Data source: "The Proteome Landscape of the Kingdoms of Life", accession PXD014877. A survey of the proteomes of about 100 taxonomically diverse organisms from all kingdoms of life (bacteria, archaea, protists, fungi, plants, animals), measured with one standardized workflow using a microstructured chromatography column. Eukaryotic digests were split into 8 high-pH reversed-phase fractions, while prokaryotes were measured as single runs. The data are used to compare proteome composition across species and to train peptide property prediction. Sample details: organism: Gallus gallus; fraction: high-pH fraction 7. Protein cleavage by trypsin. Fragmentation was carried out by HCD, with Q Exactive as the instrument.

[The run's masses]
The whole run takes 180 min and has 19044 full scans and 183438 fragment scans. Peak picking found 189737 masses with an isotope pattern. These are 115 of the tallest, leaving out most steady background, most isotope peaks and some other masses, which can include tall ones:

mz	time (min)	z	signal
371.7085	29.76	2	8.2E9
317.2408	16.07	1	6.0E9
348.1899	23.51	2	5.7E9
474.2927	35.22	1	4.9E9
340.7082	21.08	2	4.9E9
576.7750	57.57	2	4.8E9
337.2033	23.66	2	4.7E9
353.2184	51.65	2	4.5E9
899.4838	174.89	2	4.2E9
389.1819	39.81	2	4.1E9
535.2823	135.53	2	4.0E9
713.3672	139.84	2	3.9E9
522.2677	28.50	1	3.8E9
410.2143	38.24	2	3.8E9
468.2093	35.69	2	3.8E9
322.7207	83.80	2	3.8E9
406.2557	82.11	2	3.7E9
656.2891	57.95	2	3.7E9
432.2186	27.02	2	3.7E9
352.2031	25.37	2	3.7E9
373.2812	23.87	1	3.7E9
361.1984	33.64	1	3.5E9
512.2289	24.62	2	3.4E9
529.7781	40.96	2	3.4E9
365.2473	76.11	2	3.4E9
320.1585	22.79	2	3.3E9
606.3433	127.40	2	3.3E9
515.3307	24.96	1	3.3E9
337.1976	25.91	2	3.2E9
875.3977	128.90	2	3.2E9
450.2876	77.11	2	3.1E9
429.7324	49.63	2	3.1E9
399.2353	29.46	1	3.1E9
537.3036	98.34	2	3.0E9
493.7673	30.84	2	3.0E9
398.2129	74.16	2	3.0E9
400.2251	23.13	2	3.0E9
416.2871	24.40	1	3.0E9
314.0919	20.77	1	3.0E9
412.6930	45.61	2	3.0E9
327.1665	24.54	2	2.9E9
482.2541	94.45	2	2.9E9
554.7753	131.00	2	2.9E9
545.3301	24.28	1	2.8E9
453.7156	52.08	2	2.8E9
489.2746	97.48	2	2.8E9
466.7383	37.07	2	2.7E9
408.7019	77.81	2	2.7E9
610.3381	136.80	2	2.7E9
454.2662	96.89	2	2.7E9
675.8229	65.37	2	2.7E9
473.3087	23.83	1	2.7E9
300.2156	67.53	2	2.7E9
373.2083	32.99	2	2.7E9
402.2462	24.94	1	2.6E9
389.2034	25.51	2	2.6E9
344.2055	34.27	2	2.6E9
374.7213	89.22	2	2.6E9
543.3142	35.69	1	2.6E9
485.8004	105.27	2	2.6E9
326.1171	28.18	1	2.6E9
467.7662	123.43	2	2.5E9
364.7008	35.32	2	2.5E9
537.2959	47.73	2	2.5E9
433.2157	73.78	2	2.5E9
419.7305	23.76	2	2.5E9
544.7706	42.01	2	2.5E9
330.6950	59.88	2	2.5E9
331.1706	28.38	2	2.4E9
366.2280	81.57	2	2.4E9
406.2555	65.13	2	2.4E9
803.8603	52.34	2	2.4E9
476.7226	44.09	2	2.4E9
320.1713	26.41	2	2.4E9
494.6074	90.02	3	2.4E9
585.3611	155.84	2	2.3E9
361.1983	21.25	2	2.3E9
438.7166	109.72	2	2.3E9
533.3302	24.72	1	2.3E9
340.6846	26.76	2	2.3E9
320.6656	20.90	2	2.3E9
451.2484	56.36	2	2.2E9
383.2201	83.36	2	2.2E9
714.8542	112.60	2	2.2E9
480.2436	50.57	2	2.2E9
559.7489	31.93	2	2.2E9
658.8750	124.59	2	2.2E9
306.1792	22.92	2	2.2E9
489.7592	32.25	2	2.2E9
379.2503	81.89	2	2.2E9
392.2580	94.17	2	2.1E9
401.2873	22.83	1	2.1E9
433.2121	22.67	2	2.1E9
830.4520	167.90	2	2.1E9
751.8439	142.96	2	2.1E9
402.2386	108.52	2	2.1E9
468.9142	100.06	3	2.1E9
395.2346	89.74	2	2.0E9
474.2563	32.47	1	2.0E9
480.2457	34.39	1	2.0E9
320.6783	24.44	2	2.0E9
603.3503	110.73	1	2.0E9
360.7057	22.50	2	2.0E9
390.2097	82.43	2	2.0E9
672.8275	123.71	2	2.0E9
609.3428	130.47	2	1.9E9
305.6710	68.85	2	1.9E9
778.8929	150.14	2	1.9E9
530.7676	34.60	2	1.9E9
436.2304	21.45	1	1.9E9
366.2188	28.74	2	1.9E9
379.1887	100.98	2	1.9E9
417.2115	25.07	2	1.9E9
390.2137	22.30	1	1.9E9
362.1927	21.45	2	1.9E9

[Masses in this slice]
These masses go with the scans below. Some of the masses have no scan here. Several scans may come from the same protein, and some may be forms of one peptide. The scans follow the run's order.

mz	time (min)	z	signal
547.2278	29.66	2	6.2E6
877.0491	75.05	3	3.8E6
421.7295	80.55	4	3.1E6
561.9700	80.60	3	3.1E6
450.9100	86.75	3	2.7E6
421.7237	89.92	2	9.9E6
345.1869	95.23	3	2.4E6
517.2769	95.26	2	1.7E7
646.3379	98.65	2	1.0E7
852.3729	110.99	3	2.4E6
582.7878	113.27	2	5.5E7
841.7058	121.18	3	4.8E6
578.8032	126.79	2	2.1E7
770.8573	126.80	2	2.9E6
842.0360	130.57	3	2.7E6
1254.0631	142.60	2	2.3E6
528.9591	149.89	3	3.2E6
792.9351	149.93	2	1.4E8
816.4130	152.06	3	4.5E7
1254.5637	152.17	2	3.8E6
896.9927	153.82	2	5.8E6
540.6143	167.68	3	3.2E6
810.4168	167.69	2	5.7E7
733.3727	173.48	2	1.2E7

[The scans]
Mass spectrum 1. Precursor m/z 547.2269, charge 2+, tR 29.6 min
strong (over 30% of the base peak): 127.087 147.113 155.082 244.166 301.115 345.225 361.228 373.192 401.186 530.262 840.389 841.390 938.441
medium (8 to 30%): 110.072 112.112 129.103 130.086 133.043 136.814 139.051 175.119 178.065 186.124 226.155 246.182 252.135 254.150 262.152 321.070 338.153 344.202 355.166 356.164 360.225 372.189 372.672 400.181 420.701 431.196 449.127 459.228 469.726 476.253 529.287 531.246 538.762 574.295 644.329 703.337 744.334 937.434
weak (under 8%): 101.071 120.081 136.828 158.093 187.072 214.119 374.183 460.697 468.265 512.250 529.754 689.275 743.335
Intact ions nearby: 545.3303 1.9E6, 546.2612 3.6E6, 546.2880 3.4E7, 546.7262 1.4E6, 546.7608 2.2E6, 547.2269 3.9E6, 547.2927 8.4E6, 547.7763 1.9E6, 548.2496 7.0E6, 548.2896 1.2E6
Top candidate: C[Carbamidomethyl]C[Carbamidomethyl]QLDGDPK isolated at M+1
Probability correct: 0.99
From: Myotubularin related protein 6 (MTMR6, A0A8V0XJU8)
Fragment assignments:
mz,ion
101.07,immonium Q
129.10,y1-H2O
130.09,y1-NH3
133.04,a1
147.11,y1
226.16,y2-H2O
244.17,y2
321.07,b2
449.13,b3
531.25,y5
644.33,y6

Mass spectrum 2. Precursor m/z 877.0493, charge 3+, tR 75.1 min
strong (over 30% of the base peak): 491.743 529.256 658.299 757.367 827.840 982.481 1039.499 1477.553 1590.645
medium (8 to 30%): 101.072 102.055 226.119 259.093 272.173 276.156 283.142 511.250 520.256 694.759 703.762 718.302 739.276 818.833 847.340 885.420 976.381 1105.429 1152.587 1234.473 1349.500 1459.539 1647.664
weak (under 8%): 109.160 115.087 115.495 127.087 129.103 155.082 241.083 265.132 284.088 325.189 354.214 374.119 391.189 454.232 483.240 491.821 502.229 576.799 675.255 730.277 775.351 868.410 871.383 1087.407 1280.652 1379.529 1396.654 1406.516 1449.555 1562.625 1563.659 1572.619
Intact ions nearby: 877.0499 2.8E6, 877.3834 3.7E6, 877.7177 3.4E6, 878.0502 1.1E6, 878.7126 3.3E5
Top candidate: ERSESEEEEEDGALGPQVEPC[Carbamidomethyl]PR
Probability correct: 0.99
From: Kelch domain containing 4 (KLHDC4, A0A8V0XWU6)
Fragment assignments:
mz,ion
101.07,immonium Q
102.06,a1
127.09,int(GP-CO)
155.08,int(GP)
226.12,int(PQ)
241.08,int(EE-H2O)
259.09,int(EE)
265.13,y4 2+
272.17,y2
283.14,int(GPQ)
325.19,int(PQV)
374.12,int(EED)
454.23,int(PQVE)
491.74,y8 2+
502.23,b4
511.25,y9-H2O 2+
520.26,y9 2+
529.26,y4
576.80,y10 2+
658.30,y5
675.26,b11 2+
694.76,b12-H2O 2+
703.76,b12 2+
718.30,b6
730.28,b13-H2O 2+
739.28,b13 2+
757.37,y6
847.34,b7
871.38,p-NH3 3+
885.42,y7
976.38,b8
982.48,y8
1039.50,y9
1105.43,b9
1152.59,y10
1234.47,b10
1280.65,y12
1349.50,b11
1406.52,b12
1449.56,a13
1459.54,b13-H2O
1477.55,b13
1572.62,b14-H2O
1590.65,b14
1647.66,b15

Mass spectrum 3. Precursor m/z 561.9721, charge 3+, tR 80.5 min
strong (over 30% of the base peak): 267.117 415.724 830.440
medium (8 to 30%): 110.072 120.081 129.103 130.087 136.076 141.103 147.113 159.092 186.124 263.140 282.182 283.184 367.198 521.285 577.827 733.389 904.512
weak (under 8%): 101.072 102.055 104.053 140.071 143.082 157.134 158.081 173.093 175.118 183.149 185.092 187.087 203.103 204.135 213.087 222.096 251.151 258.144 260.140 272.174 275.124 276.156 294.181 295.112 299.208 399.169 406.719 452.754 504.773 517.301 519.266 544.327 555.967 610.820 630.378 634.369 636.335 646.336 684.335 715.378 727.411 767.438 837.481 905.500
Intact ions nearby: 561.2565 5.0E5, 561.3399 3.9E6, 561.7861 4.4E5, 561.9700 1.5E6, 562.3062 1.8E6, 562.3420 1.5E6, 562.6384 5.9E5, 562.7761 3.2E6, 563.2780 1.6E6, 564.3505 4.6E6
Top candidate: ETWILHHHIAAVEK
Probability correct: 0.99
From: Myotubularin related protein 6 (MTMR6, A0A8V0XJU8)
Fragment assignments:
mz,ion
102.06,a1
110.07,immonium H
129.10,y1-H2O
130.09,y1-NH3
147.11,y1
159.09,immonium W
203.10,a2
213.09,b2-H2O
258.14,y2-H2O
276.16,y2
399.17,b3-H2O
452.75,y8 2+
517.30,y5
521.29,y9 2+
555.97,p-H2O 3+
577.83,y10 2+
610.82,b10-H2O 2+
630.38,y6
634.37,y11 2+
646.34,b11-H2O 2+
727.41,y12 2+
767.44,y7
904.51,y8

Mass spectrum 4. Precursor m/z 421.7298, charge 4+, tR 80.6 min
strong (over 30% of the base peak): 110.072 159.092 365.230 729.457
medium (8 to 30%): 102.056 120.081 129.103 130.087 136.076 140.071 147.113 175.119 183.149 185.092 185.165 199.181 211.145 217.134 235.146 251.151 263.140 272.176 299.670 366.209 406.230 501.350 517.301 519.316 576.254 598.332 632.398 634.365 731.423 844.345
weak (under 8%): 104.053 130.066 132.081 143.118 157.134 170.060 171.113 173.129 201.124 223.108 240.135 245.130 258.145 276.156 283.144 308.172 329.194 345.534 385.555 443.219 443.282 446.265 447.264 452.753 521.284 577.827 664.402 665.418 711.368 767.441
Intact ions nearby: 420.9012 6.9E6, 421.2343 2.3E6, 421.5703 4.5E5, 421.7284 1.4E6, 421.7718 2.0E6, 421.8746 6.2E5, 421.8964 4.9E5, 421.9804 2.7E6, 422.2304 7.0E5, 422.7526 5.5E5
Same neutral mass as scan 3, in a different charge state and at about the same time. The peaks in common include scan 3's y1, y2, y5, y7, y8 2+, y9 2+, y10 2+ and y11 2+.
Top candidate: ETWILHHHIAAVEK
Probability correct: 0.99
From: Myotubularin related protein 6 (MTMR6, A0A8V0XJU8)
Fragment assignments:
mz,ion
102.06,a1
110.07,immonium H
129.10,y1-H2O
130.07,y2-NH3 2+
130.09,y1-NH3
147.11,y1
159.09,immonium W
258.15,y2-H2O
276.16,y2
385.56,y10 3+
446.27,y4
452.75,y8 2+
517.30,y5
521.28,y9 2+
577.83,y10 2+
634.37,y11 2+
767.44,y7

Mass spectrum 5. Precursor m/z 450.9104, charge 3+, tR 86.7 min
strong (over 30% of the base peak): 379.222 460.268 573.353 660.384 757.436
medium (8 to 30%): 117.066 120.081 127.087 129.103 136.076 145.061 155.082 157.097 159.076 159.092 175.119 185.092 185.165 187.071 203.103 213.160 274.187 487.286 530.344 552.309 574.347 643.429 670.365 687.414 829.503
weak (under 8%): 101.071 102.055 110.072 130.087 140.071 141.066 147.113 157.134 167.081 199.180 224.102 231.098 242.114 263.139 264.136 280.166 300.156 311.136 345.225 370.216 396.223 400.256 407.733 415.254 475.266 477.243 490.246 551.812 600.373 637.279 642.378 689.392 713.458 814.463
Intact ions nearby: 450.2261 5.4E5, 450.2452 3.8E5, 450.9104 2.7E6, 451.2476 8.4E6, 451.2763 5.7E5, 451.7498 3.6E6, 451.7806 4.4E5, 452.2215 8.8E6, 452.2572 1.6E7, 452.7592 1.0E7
Top candidate: TEQYWIK[Carbamidomethyl]VAR
Probability correct: 0.75
From: Kelch domain containing 4 (KLHDC4, A0A8V0XWU6), if the peptide is right
Fragment assignments:
mz,ion
101.07,immonium Q
102.06,immonium E
136.08,immonium Y
159.09,immonium W
175.12,y1
203.10,a2
231.10,b2
345.23,y3
415.25,y6 2+
530.34,y4
552.31,y8-NH3 2+
643.43,y5
829.50,y6

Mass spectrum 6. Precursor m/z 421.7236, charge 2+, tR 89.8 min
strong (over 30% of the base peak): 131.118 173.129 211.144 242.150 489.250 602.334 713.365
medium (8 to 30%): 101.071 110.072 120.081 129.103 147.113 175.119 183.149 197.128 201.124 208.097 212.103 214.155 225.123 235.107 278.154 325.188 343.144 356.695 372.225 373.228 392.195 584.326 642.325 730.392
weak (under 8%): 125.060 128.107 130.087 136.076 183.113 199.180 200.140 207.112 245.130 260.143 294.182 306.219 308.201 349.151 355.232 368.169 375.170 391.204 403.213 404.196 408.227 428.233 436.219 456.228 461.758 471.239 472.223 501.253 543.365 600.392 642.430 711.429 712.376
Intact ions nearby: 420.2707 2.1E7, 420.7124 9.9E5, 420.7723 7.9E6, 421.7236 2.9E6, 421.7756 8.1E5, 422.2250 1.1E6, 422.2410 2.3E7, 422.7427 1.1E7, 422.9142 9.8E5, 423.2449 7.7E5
Top candidate: TVSFNFK
Probability correct: 0.45
Not ruled out: VTSFNFK - 0.35
Another sequence also explains some of the peaks.
From: Myotubularin related protein 6 (MTMR6, A0A8V0XJU8), if the peptide is right
Fragment assignments under the best match:
mz,ion
120.08,immonium F
129.10,y1-H2O
130.09,y1-NH3
147.11,y1
173.13,a2
183.11,b2-H2O
201.12,b2
278.15,y4 2+
294.18,y2
391.20,y3-NH3
408.23,y3
642.33,y5

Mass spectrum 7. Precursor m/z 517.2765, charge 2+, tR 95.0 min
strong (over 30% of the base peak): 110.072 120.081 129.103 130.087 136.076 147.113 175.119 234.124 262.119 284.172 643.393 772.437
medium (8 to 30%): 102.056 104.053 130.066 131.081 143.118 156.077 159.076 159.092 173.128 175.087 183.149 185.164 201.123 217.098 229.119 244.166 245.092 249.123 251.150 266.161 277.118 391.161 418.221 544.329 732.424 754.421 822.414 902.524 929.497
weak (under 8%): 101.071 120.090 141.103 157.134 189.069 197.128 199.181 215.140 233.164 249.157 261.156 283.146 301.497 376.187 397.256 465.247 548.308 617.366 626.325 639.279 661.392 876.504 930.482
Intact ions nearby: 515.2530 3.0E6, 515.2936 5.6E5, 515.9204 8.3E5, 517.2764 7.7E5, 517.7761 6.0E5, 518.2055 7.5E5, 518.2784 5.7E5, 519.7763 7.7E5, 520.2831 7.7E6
Top candidate: NFEVFIHK
Probability correct: 0.99
From: Ras-related GTP-binding protein C (RRAGC, Q9HB90, Homo sapiens) (or a close relative)
Fragment assignments:
mz,ion
102.06,immonium E
110.07,immonium H
120.08,immonium F
129.10,y1-H2O
130.09,y1-NH3
147.11,y1
201.12,int(EV-CO)
229.12,int(EV)
234.12,a2
245.09,b2-NH3
249.12,int(FE-CO)
251.15,int(IH)
262.12,b2
266.16,y2-H2O
277.12,int(FE)
284.17,y2
376.19,int(FEV)
391.16,b3
397.26,y3
544.33,y4
643.39,y5
754.42,y6-H2O
772.44,y6

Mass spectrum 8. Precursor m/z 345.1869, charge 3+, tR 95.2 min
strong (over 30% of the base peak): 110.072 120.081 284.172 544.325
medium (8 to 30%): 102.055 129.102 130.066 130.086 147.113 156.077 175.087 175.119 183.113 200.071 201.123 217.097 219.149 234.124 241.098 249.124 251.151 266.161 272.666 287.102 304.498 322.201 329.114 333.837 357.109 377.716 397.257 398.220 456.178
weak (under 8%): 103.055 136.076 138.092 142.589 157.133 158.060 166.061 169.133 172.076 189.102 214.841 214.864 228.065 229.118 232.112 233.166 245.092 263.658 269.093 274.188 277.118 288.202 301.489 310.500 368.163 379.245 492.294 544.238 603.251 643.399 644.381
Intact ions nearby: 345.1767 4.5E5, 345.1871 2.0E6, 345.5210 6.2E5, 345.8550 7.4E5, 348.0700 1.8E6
Same neutral mass as scan 7, in a different charge state and at about the same time. Shared peaks include scan 7's y1, y2, y3, y4 and y5.
Top candidate: NFEVFIHK
Probability correct: 0.99
From: Ras-related GTP-binding protein C (RRAGC, Q9HB90, Homo sapiens) (or a close relative)
Fragment assignments:
mz,ion
102.06,immonium E
110.07,immonium H
120.08,immonium F
129.10,y1-H2O
130.09,y1-NH3
142.59,y2 2+
147.11,y1
201.12,int(EV-CO)
229.12,int(EV)
234.12,a2
245.09,b2-NH3
249.12,int(FE-CO)
251.15,int(IH)
266.16,y2-H2O
272.67,y4 2+
277.12,int(FE)
284.17,y2
322.20,y5 2+
377.72,y6-H2O 2+
379.25,y3-H2O
397.26,y3
398.22,int(FIH)
544.33,y4
643.40,y5

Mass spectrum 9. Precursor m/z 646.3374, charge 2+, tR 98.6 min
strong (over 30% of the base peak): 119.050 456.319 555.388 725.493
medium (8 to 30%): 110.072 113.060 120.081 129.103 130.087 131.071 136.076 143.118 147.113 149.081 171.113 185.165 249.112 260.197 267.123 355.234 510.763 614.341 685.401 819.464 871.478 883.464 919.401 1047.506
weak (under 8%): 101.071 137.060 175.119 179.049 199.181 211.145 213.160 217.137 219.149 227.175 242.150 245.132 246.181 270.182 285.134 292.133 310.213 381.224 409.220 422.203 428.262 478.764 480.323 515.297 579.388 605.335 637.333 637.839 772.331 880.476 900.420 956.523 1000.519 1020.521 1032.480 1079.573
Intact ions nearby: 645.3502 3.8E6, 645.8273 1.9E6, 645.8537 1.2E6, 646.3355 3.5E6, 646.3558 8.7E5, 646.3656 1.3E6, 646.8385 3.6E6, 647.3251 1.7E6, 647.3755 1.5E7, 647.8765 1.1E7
Top candidate: GTLHTDM[Oxidation]FLLK
Probability correct: 0.98
From: Kelch domain containing 4 (KLHDC4, A0A8V0XWU6)
Fragment assignments:
mz,ion
110.07,immonium H
120.08,immonium F
129.10,y1-H2O
130.09,y1-NH3
147.11,y1
260.20,y2
381.22,a4
409.22,b4
478.76,y8-CH4SO 2+
510.76,y8 2+
614.34,p-CH4SO 2+
637.33,p-H2O 2+
637.84,p-H2O 2+ isotope
772.33,b7
819.46,y7-CH4SO
883.46,y7
919.40,b8
956.52,y8-CH4SO
1020.52,y8
1032.48,b9
Apparently also in the isolation window: SGM[Oxidation]EWGLSPVGR (2+), giving y1 175.12, y4 428.26, y5 515.30, y7 685.40, y8 871.48, y9 1000.52

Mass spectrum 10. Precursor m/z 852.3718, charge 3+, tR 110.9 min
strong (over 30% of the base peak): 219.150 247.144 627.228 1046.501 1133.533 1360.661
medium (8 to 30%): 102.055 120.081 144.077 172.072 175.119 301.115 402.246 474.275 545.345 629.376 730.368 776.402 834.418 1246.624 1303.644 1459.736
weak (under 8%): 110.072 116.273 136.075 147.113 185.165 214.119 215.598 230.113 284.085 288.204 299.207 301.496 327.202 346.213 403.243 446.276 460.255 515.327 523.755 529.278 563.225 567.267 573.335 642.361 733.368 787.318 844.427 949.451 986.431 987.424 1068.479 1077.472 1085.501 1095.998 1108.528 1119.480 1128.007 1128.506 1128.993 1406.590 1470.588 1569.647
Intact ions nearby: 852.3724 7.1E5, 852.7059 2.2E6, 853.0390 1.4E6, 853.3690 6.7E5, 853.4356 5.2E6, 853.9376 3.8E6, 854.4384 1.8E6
Top candidate: NGETYNGHLVSC[Carbamidomethyl]DNW[Dioxidation]M[Oxidation]NINLR
Probability correct: 0.85
From: U6 snRNA-associated Sm-like protein LSm4 (LSM4, Q9Y4Z0, Homo sapiens)
Fragment assignments:
mz,ion
102.06,immonium E
110.07,immonium H
136.08,immonium Y
144.08,a2
172.07,b2
175.12,y1
284.09,b3-NH3
288.20,y2
301.12,b3
402.25,y3
515.33,y4
629.38,y5
776.40,y6
986.43,b9
987.42,y16-NH3 2+
1068.48,b10-NH3
1077.47,y17 2+
1085.50,b10
1096.00,y18-CH4SO 2+
1108.53,y8
1119.48,y18-NH3 2+
1128.01,y18 2+
1128.51,y18 2+ isotope
1470.59,y11

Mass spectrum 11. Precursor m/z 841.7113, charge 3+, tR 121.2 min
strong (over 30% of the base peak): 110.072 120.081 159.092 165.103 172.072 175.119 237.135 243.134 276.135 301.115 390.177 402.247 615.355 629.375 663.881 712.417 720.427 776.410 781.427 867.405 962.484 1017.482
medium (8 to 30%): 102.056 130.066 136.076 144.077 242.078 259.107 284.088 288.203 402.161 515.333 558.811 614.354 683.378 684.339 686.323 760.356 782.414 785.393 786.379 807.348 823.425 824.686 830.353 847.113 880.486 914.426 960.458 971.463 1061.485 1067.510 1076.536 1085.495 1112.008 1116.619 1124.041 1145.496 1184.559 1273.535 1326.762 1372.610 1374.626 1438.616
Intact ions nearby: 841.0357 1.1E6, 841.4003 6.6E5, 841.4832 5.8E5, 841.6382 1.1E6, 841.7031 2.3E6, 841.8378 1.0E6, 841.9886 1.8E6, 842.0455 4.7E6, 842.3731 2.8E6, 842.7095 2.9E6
Compared with scan 10, this peptide measures about 31.98 Da lighter. Shared peaks include scan 10's b3, b10, y1, y2, y3, y4, y5 and y6. Shifted by that mass, divided by the ion's charge: scan 10's y8 to 1076.54, y11 to 1438.62, y17 2+ to 1061.49, y18 2+ to 1112.01.
Top candidate: NGETYNGHLVSC[Carbamidomethyl]DNWM[Oxidation]NINLR
Probability correct: 0.99
From: U6 snRNA-associated Sm-like protein LSm4 (LSM4, Q9Y4Z0, Homo sapiens)
Fragment assignments:
mz,ion
102.06,immonium E
110.07,immonium H
136.08,immonium Y
144.08,a2
159.09,immonium W
172.07,b2
175.12,y1
284.09,b3-NH3
288.20,y2
301.12,b3
402.16,b4
402.25,y3
515.33,y4
629.38,y5
776.41,y6
914.43,y15-NH3 2+
962.48,y7
1061.49,y17 2+
1076.54,y8
1085.50,b10
1112.01,y18 2+
1374.63,y11-CH4SO
1438.62,y11
Apparently also in the isolation window: FQNVNSVTLFVQSNHGDEETTR (3+), giving b2 276.14, b3 390.18, y7 807.35, y11 1273.54, y12 1372.61

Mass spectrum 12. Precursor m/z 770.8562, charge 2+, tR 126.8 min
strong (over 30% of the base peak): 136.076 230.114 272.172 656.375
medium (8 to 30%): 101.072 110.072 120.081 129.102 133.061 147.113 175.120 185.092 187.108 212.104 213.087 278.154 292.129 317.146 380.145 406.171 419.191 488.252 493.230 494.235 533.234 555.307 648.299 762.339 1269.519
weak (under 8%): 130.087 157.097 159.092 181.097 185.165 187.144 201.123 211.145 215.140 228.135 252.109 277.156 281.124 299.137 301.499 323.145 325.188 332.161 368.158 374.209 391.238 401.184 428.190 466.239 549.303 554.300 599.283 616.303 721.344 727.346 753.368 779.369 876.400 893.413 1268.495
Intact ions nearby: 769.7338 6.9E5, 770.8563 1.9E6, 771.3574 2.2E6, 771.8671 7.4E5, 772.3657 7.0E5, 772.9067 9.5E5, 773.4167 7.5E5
Top candidate: YQNPLYNPSFSPN
Probability correct: 0.99
From: Myotubularin related protein 6 (MTMR6, A0A8V0XJU8)
Fragment assignments:
mz,ion
101.07,immonium Q
120.08,immonium F
133.06,y1
136.08,immonium Y
157.10,int(PS-CO)
185.09,int(PS)
211.15,int(PL)
212.10,y2-H2O
213.09,y2-NH3
230.11,y2
277.16,int(LY)
292.13,b2
299.14,y3-H2O
317.15,y3
325.19,int(NPL)
332.16,int(PSF)
374.21,int(PLY)
406.17,b3
419.19,int(PSFS)
488.25,int(NPLY)
533.23,y5-H2O
599.28,b5-NH3
616.30,b5
648.30,y6
762.34,y7
779.37,b6
876.40,b7-NH3
893.41,b7

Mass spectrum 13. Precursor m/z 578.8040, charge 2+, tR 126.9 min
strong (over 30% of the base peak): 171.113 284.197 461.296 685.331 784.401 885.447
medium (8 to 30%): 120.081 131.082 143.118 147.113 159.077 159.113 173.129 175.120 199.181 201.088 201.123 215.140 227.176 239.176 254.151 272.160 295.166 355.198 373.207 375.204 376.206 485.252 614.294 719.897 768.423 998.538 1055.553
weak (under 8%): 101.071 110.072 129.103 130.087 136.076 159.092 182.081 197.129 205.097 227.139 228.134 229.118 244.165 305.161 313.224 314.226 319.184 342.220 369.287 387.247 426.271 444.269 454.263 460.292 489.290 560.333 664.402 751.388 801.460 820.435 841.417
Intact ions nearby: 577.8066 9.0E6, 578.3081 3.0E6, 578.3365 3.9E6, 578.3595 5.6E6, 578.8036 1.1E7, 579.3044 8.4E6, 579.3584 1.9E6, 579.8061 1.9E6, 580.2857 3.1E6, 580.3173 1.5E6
Top candidate: SALTVAEYFR
Probability correct: 0.99
From: ATP synthase subunit beta (A0A8D0XMF6, Sus scrofa)
Fragment assignments:
mz,ion
120.08,immonium F
131.08,a2
136.08,immonium Y
143.12,int(VA-CO)
159.08,b2
171.11,int(VA)
173.13,int(TV-CO)
175.12,y1
197.13,int(LT-H2O)
201.09,int(AE)
201.12,int(TV)
215.14,int(LT)
244.17,a3
254.15,b3-H2O
272.16,b3
305.16,y2-NH3
355.20,b4-H2O
373.21,b4
454.26,b5-H2O
485.25,y3
614.29,y4
685.33,y5
784.40,y6
885.45,y7
998.54,y8

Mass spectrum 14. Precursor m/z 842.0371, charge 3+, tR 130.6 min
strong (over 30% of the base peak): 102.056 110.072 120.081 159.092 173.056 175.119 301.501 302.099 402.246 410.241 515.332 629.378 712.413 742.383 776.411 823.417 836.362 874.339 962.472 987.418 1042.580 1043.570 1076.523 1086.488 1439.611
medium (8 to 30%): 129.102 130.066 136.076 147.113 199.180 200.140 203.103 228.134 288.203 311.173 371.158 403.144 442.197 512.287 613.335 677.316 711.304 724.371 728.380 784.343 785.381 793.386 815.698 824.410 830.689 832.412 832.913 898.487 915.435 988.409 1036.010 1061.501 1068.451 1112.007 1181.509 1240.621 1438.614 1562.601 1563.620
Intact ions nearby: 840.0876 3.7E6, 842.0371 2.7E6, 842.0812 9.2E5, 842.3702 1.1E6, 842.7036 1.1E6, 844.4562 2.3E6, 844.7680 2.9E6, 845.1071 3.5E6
Against scan 11, the neutral mass is about 0.98 Da heavier. Shared peaks include that scan's y2, y3, y4, y5, y6, y8, y11 and y18 2+. Shifted by that mass: scan 11's b3 to 302.10, b4 to 403.14, b10 to 1086.49.
Top candidate: N[Deamidated]GETYNGHLVSC[Carbamidomethyl]DNWM[Oxidation]NINLR
Probability correct: 0.98
From: U6 snRNA-associated Sm-like protein LSm4 (LSM4, Q9Y4Z0, Homo sapiens)
Fragment assignments:
mz,ion
102.06,immonium E
110.07,immonium H
136.08,immonium Y
159.09,immonium W
173.06,b2
175.12,y1
200.14,int(NI-CO)
228.13,int(NI)
288.20,y2
302.10,b3
402.25,y3
403.14,b4
515.33,y4
629.38,y5
711.30,y11-NH3 2+
712.41,y6-CH4SO
776.41,y6
836.36,p-NH3 3+
874.34,b8
898.49,y7-CH4SO
987.42,b9
1076.52,y8
1086.49,b10
1112.01,y18 2+
1438.61,y11
1439.61,y11 isotope
1562.60,b14

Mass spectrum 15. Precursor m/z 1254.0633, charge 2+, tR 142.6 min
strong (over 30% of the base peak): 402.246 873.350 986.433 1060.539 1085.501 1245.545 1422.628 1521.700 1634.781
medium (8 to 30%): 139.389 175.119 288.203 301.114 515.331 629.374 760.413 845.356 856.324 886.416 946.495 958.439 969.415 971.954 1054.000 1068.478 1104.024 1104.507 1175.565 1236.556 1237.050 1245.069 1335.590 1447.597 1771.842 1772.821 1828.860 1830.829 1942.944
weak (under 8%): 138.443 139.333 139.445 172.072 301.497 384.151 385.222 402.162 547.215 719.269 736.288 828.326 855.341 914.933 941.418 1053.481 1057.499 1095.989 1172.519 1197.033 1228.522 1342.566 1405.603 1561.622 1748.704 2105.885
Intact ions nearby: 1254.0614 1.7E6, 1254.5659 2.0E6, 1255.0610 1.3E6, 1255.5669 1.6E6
Relative to scan 11, this peptide measures about 16.00 Da lighter. The peaks in common include scan 11's b3, b4, b10, y1, y2, y3, y4 and y5. Shifted by that mass, divided by the ion's charge: scan 11's y6 to 760.41, y7 to 946.50, y8 to 1060.54, y11 to 1422.63, y17 2+ to 1053.48.
Top candidate: NGETYNGHLVSC[Carbamidomethyl]DNWMNINLR
Probability correct: 0.99
From: U6 snRNA-associated Sm-like protein LSm4 (LSM4, Q9Y4Z0, Homo sapiens)
Fragment assignments:
mz,ion
172.07,b2
175.12,y1
288.20,y2
301.11,b3
384.15,b4-H2O
385.22,y3-NH3
402.16,b4
402.25,y3
515.33,y4
547.22,b5-H2O
629.37,y5
719.27,b7-NH3
736.29,b7
760.41,y6
845.36,a8
855.34,b8-H2O
856.32,b8-NH3
873.35,b8
886.42,y14 2+
914.93,y15 2+
946.50,y7
958.44,a9
969.42,b9-NH3
971.95,y16 2+
986.43,b9
1053.48,y17 2+
1060.54,y8
1068.48,b10-NH3
1085.50,b10
1175.57,y9
1197.03,y20 2+
1245.07,p-H2O 2+
1245.55,p-NH3 2+
1335.59,y10
1405.60,y11-NH3
1422.63,y11
1447.60,b13
1521.70,y12
1561.62,b14
1634.78,y13
1771.84,y14
1828.86,y15
2105.89,b18

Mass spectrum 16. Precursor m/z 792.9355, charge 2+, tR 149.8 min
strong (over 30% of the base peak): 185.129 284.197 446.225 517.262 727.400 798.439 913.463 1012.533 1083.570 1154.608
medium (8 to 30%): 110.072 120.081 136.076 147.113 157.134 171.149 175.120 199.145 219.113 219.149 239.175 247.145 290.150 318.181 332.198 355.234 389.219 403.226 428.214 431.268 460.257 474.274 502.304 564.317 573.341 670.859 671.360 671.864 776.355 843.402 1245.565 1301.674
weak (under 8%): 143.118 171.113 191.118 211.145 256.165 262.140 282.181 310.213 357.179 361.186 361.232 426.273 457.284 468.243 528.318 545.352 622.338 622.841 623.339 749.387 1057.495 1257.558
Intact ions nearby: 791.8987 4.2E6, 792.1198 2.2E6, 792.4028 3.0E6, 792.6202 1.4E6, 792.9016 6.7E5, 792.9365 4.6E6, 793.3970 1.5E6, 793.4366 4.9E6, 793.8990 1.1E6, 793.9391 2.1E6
Top candidate: LAVFAAVDAPIAPSDK
Probability correct: 0.99
From: Presequence protease, mitochondrial (PITRM1, A0A8V0XRX1)
Fragment assignments:
mz,ion
120.08,immonium F
143.12,int(AV-CO)
147.11,y1
157.13,a2
171.11,int(AV)
185.13,b2
191.12,int(FA-CO)
211.15,int(PI)
219.11,int(FA)
219.15,int(VF-CO)
247.15,int(VF)
262.14,y2
282.18,int(API)
284.20,b3
290.15,int(FAA)
318.18,int(AVF)
357.18,int(AAVD)
389.22,int(AVFA)
428.21,y4-H2O
431.27,b4
446.23,y4
502.30,b5
517.26,y5
573.34,b6
727.40,y7
798.44,y8
913.46,y9
1012.53,y10
1083.57,y11
1154.61,y12
1301.67,y13

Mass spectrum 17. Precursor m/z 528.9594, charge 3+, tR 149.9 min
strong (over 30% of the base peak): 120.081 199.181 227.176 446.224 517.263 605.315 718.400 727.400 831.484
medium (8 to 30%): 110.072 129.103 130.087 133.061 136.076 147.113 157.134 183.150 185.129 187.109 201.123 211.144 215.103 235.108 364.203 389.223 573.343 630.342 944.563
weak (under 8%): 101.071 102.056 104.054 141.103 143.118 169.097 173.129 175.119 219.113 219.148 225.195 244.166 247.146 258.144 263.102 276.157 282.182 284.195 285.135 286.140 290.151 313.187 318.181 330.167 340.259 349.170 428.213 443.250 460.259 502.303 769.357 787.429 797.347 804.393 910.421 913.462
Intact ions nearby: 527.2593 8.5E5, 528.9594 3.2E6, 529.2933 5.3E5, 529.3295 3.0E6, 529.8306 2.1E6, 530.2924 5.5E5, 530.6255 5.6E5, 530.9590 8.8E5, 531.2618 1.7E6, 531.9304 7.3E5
Same neutral mass as scan 16, in a different charge state and at about the same time. Recurring here: that scan's b3, b5, b6, y1, y4, y5, y7 and y9.
Top candidate: LAVFAAVDAPIAPSDK
Probability correct: 0.99
From: Presequence protease, mitochondrial (PITRM1, A0A8V0XRX1)
Fragment assignments:
mz,ion
120.08,immonium F
129.10,y1-H2O
130.09,y1-NH3
147.11,y1
157.13,a2
185.13,b2
215.10,y4-NH3 2+
282.18,int(API)
284.20,b3
286.14,int(AVD)
290.15,int(FAA)
318.18,int(AVF)
349.17,y3
364.20,y7 2+
428.21,y4-H2O
446.22,y4
502.30,b5
517.26,y5
573.34,b6
630.34,y6
727.40,y7
787.43,b8
913.46,y9

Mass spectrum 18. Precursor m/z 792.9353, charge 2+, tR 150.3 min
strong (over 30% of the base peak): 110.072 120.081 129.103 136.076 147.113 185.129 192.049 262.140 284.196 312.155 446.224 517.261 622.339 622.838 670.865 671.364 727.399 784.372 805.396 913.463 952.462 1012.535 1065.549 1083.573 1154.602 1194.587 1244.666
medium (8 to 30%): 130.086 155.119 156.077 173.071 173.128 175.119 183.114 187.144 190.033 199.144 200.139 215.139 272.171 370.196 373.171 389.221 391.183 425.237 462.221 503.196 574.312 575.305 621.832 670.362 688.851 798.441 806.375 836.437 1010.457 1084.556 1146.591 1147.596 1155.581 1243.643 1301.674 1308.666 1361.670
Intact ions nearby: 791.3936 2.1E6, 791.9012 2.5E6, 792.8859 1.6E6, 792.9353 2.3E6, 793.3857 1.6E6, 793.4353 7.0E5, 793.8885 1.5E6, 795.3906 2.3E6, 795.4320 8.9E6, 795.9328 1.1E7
The same neutral mass as scan 17, in a different charge state and at about the same time. Shared peaks include that scan's b2, b3, y1, y4, y5, y7 and y9.
Top candidate: LAVFAAVDAPIAPSDK
Probability correct: 0.99
From: Presequence protease, mitochondrial (PITRM1, A0A8V0XRX1)
Fragment assignments:
mz,ion
120.08,immonium F
129.10,y1-H2O
130.09,y1-NH3
147.11,y1
185.13,b2
262.14,y2
284.20,b3
389.22,int(AVFA)
446.22,y4
517.26,y5
727.40,y7
798.44,y8
913.46,y9
1012.54,y10
1065.55,y11-H2O
1083.57,y11
1154.60,y12
1301.67,y13

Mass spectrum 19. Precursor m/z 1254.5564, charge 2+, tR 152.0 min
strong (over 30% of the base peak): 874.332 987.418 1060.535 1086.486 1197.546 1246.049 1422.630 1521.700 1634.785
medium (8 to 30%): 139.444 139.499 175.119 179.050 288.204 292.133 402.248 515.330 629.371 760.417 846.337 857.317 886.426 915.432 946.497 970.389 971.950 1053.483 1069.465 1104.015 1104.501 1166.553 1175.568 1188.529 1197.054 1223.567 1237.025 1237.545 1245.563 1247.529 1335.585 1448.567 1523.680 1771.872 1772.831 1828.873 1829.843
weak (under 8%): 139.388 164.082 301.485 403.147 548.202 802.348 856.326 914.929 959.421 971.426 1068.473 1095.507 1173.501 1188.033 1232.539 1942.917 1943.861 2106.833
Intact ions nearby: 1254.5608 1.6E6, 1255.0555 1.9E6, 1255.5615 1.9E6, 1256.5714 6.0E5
Relative to scan 15, the neutral mass is about 0.99 Da heavier. The peaks in common include that scan's y12, y13, y14 2+, y15, y15 2+, y16 2+, y17 2+ and y20 2+. Moved by the same mass: that scan's b4 to 403.15, b8 to 874.33, b9 to 987.42, b10 to 1086.49, b13 to 1448.57.
Top candidate: N[Deamidated]GETYNGHLVSC[Carbamidomethyl]DNWMNINLR
Probability correct: 0.98
From: U6 snRNA-associated Sm-like protein LSm4 (LSM4, Q9Y4Z0, Homo sapiens)
Fragment assignments:
mz,ion
175.12,y1
288.20,y2
402.25,y3
403.15,b4
515.33,y4
548.20,b5-H2O
629.37,y5
760.42,y6
846.34,a8
856.33,b8-H2O
857.32,b8-NH3
874.33,b8
886.43,y14 2+
914.93,y15 2+
915.43,y15 2+ isotope
946.50,y7
959.42,a9
970.39,b9-NH3
971.95,y16 2+
987.42,b9
1053.48,y17 2+
1060.54,y8
1068.47,b10-H2O
1069.47,b10-NH3
1086.49,b10
1095.51,y18-NH3 2+
1104.02,y18 2+
1173.50,b11
1175.57,y9
1188.03,y20-H2O 2+
1188.53,y20-NH3 2+
1197.05,y20 2+
1197.55,y20 2+ isotope
1245.56,p-H2O 2+
1246.05,p-NH3 2+
1335.59,y10
1422.63,y11
1448.57,b13
1521.70,y12
1634.79,y13
1828.87,y15
1942.92,y16

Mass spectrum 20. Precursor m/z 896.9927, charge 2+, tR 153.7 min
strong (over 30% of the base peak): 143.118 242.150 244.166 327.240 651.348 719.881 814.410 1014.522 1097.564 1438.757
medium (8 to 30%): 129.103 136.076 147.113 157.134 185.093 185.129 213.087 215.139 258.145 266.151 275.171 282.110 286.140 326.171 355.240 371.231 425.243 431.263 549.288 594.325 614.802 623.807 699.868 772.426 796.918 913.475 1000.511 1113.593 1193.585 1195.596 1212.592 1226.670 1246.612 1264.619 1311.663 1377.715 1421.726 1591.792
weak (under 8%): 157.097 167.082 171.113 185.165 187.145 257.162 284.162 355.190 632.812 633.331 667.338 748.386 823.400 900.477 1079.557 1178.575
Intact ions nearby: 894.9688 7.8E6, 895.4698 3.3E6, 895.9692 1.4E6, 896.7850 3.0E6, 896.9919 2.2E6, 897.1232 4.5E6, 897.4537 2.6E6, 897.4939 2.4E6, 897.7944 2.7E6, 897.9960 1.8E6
Top candidate: ALGIPDLVNQGQTLEPK
Probability correct: 0.99
From: Nuclear receptor coactivator (NCOA3, A0A8V0ZYK0)
Fragment assignments:
mz,ion
129.10,y1-H2O
147.11,y1
157.13,a2
185.13,b2
242.15,b3
244.17,y2
326.17,int(IPD)
425.24,int(PDLV)
667.34,int(PDLVNQ)
719.88,y13 2+
772.43,y7
900.48,y8
1014.52,y9
1113.59,y10
1226.67,y11
1421.73,y13-NH3
1438.76,y13

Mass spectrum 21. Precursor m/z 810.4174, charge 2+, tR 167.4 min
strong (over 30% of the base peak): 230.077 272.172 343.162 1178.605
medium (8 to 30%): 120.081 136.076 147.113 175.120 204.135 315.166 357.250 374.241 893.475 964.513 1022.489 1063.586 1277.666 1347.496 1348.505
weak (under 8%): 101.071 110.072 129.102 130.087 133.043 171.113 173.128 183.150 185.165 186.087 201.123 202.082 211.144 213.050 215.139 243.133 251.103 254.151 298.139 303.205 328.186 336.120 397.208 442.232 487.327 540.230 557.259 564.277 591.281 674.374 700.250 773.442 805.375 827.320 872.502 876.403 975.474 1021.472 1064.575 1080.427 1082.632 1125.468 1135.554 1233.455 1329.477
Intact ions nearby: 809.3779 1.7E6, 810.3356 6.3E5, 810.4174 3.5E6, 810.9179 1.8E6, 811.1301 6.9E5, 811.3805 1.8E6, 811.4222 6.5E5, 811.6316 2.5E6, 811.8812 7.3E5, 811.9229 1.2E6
Top candidate: DNLVDVANEYLAVGK
Probability correct: 0.99
From: Presequence protease, mitochondrial (PITRM1, A0A8V0XRX1)
Fragment assignments:
mz,ion
129.10,y1-H2O
130.09,y1-NH3
136.08,immonium Y
147.11,y1
171.11,int(VA)
186.09,int(AN)
202.08,a2
204.14,y2
213.05,b2-NH3
230.08,b2
303.21,y3
315.17,a3
328.19,int(LVD)
343.16,b3
374.24,y4
442.23,b4
487.33,y5
540.23,b5-NH3
557.26,b5
893.48,y8
964.51,y9
1063.59,y10
1178.61,y11
1277.67,y12

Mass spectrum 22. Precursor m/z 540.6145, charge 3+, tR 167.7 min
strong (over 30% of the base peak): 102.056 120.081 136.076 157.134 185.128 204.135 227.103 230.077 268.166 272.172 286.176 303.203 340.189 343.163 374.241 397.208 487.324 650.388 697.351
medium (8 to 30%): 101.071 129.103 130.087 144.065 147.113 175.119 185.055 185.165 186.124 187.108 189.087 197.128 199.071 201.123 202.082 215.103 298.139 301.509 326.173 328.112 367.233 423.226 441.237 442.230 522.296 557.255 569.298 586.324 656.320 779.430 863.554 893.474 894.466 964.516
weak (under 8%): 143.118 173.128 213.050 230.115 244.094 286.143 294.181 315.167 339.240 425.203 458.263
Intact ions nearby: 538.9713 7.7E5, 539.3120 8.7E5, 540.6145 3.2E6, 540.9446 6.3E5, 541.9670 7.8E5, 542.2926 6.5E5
The same neutral mass as scan 21, in a different charge state and at about the same time. Shared peaks include scan 21's b5, y1, y2, y3, y4, y5, y8 and y9.
Top candidate: DNLVDVANEYLAVGK
Probability correct: 0.99
From: Presequence protease, mitochondrial (PITRM1, A0A8V0XRX1)
Fragment assignments:
mz,ion
102.06,immonium E
129.10,y1-H2O
130.09,y1-NH3
136.08,immonium Y
147.11,y1
157.13,int(LA-CO)
185.13,int(LA)
186.12,y2-H2O
187.11,y2-NH3
202.08,a2
204.14,y2
213.05,b2-NH3
215.10,int(VD)
230.08,b2
244.09,int(NE)
286.18,y3-NH3
303.20,y3
315.17,a3
343.16,b3
374.24,y4
425.20,b4-NH3
442.23,b4
487.32,y5
557.26,b5
650.39,y6
656.32,b6
779.43,y7
893.47,y8
964.52,y9

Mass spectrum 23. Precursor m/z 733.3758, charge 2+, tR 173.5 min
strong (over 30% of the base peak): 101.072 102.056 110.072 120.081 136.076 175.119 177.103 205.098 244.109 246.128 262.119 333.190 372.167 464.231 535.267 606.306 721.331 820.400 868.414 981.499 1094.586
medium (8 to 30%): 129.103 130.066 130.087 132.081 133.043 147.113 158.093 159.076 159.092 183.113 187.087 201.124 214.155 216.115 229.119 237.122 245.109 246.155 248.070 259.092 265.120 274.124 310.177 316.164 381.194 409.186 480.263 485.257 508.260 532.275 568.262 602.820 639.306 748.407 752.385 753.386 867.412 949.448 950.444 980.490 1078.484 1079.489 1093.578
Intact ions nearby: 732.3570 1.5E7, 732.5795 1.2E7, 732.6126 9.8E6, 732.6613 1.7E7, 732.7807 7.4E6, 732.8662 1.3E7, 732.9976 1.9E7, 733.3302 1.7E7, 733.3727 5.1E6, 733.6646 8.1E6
Top candidate: GWQLIDLAEEYK isolated at M+1
Probability correct: 0.75
Not ruled out: GWQLLDLAEEYK isolated at M+1 - 0.25
I/L variants: identical fragment masses.
From: Myotubularin related protein 6 (MTMR6, A0A8V0XJU8)
Fragment assignments under the best match:
mz,ion
101.07,immonium Q
102.06,immonium E
129.10,y1-H2O
130.09,y1-NH3
136.08,immonium Y
147.11,y1
159.09,immonium W
216.12,a2
244.11,b2
310.18,y2
372.17,b3
485.26,b4
568.26,y4
639.31,y5
752.39,y6
753.39,y6 isotope
867.41,y7
868.41,y7 isotope
980.49,y8
981.50,y8 isotope
1093.58,y9
1094.59,y9 isotope

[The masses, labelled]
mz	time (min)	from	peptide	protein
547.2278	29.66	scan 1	C[Carbamidomethyl]C[Carbamidomethyl]QLDGDPK isolated at M+1	MTMR6
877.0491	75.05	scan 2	ERSESEEEEEDGALGPQVEPC[Carbamidomethyl]PR	KLHDC4
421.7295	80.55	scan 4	ETWILHHHIAAVEK	MTMR6
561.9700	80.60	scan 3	ETWILHHHIAAVEK	MTMR6
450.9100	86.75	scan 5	TEQYWIK[Carbamidomethyl]VAR (uncertain)	KLHDC4, if the peptide is right
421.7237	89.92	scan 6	TVSFNFK (only a guess)	MTMR6, if the peptide is right
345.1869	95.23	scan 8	NFEVFIHK	RRAGC (or a close relative)
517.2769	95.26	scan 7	NFEVFIHK	RRAGC (or a close relative)
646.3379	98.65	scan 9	GTLHTDM[Oxidation]FLLK	KLHDC4
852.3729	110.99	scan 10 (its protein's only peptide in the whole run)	NGETYNGHLVSC[Carbamidomethyl]DNW[Dioxidation]M[Oxidation]NINLR	LSM4 (rests on one peptide)
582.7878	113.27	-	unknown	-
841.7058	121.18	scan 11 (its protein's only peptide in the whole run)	NGETYNGHLVSC[Carbamidomethyl]DNWM[Oxidation]NINLR	LSM4 (rests on one peptide)
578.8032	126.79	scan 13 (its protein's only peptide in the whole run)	SALTVAEYFR	ATP synthase subunit beta (A0A8D0XMF6) (rests on one peptide)
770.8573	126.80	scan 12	YQNPLYNPSFSPN	MTMR6
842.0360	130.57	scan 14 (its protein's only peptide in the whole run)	N[Deamidated]GETYNGHLVSC[Carbamidomethyl]DNWM[Oxidation]NINLR	LSM4 (rests on one peptide)
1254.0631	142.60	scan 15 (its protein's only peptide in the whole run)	NGETYNGHLVSC[Carbamidomethyl]DNWMNINLR	LSM4 (rests on one peptide)
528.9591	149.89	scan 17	LAVFAAVDAPIAPSDK	PITRM1
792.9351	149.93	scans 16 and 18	LAVFAAVDAPIAPSDK	PITRM1
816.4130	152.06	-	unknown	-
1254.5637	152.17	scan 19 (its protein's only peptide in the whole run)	N[Deamidated]GETYNGHLVSC[Carbamidomethyl]DNWMNINLR	LSM4 (rests on one peptide)
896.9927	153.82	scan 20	ALGIPDLVNQGQTLEPK	NCOA3
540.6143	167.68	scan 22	DNLVDVANEYLAVGK	PITRM1
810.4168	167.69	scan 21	DNLVDVANEYLAVGK	PITRM1
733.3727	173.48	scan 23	GWQLIDLAEEYK isolated at M+1 (I or L uncertain)	MTMR6

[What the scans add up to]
- Scans 1, 3, 4, 12 and 23: 4 peptides of Myotubularin related protein 6 (MTMR6, A0A8V0XJU8). These scans cover residues 48-61, 127-138, 386-394 and 471-483 of its 625 residues. Scan 6 may belong here too.
- Scans 2 and 9: 2 peptides of Kelch domain containing 4 (KLHDC4, A0A8V0XWU6). These scans cover residues 261-271 and 410-432 of its 579 residues. Scan 5 may belong here too.
- Scans 16, 17, 18, 21 and 22: 2 peptides of Presequence protease, mitochondrial (PITRM1, A0A8V0XRX1). These scans cover residues 953-968 and 995-1009 of its 1033 residues.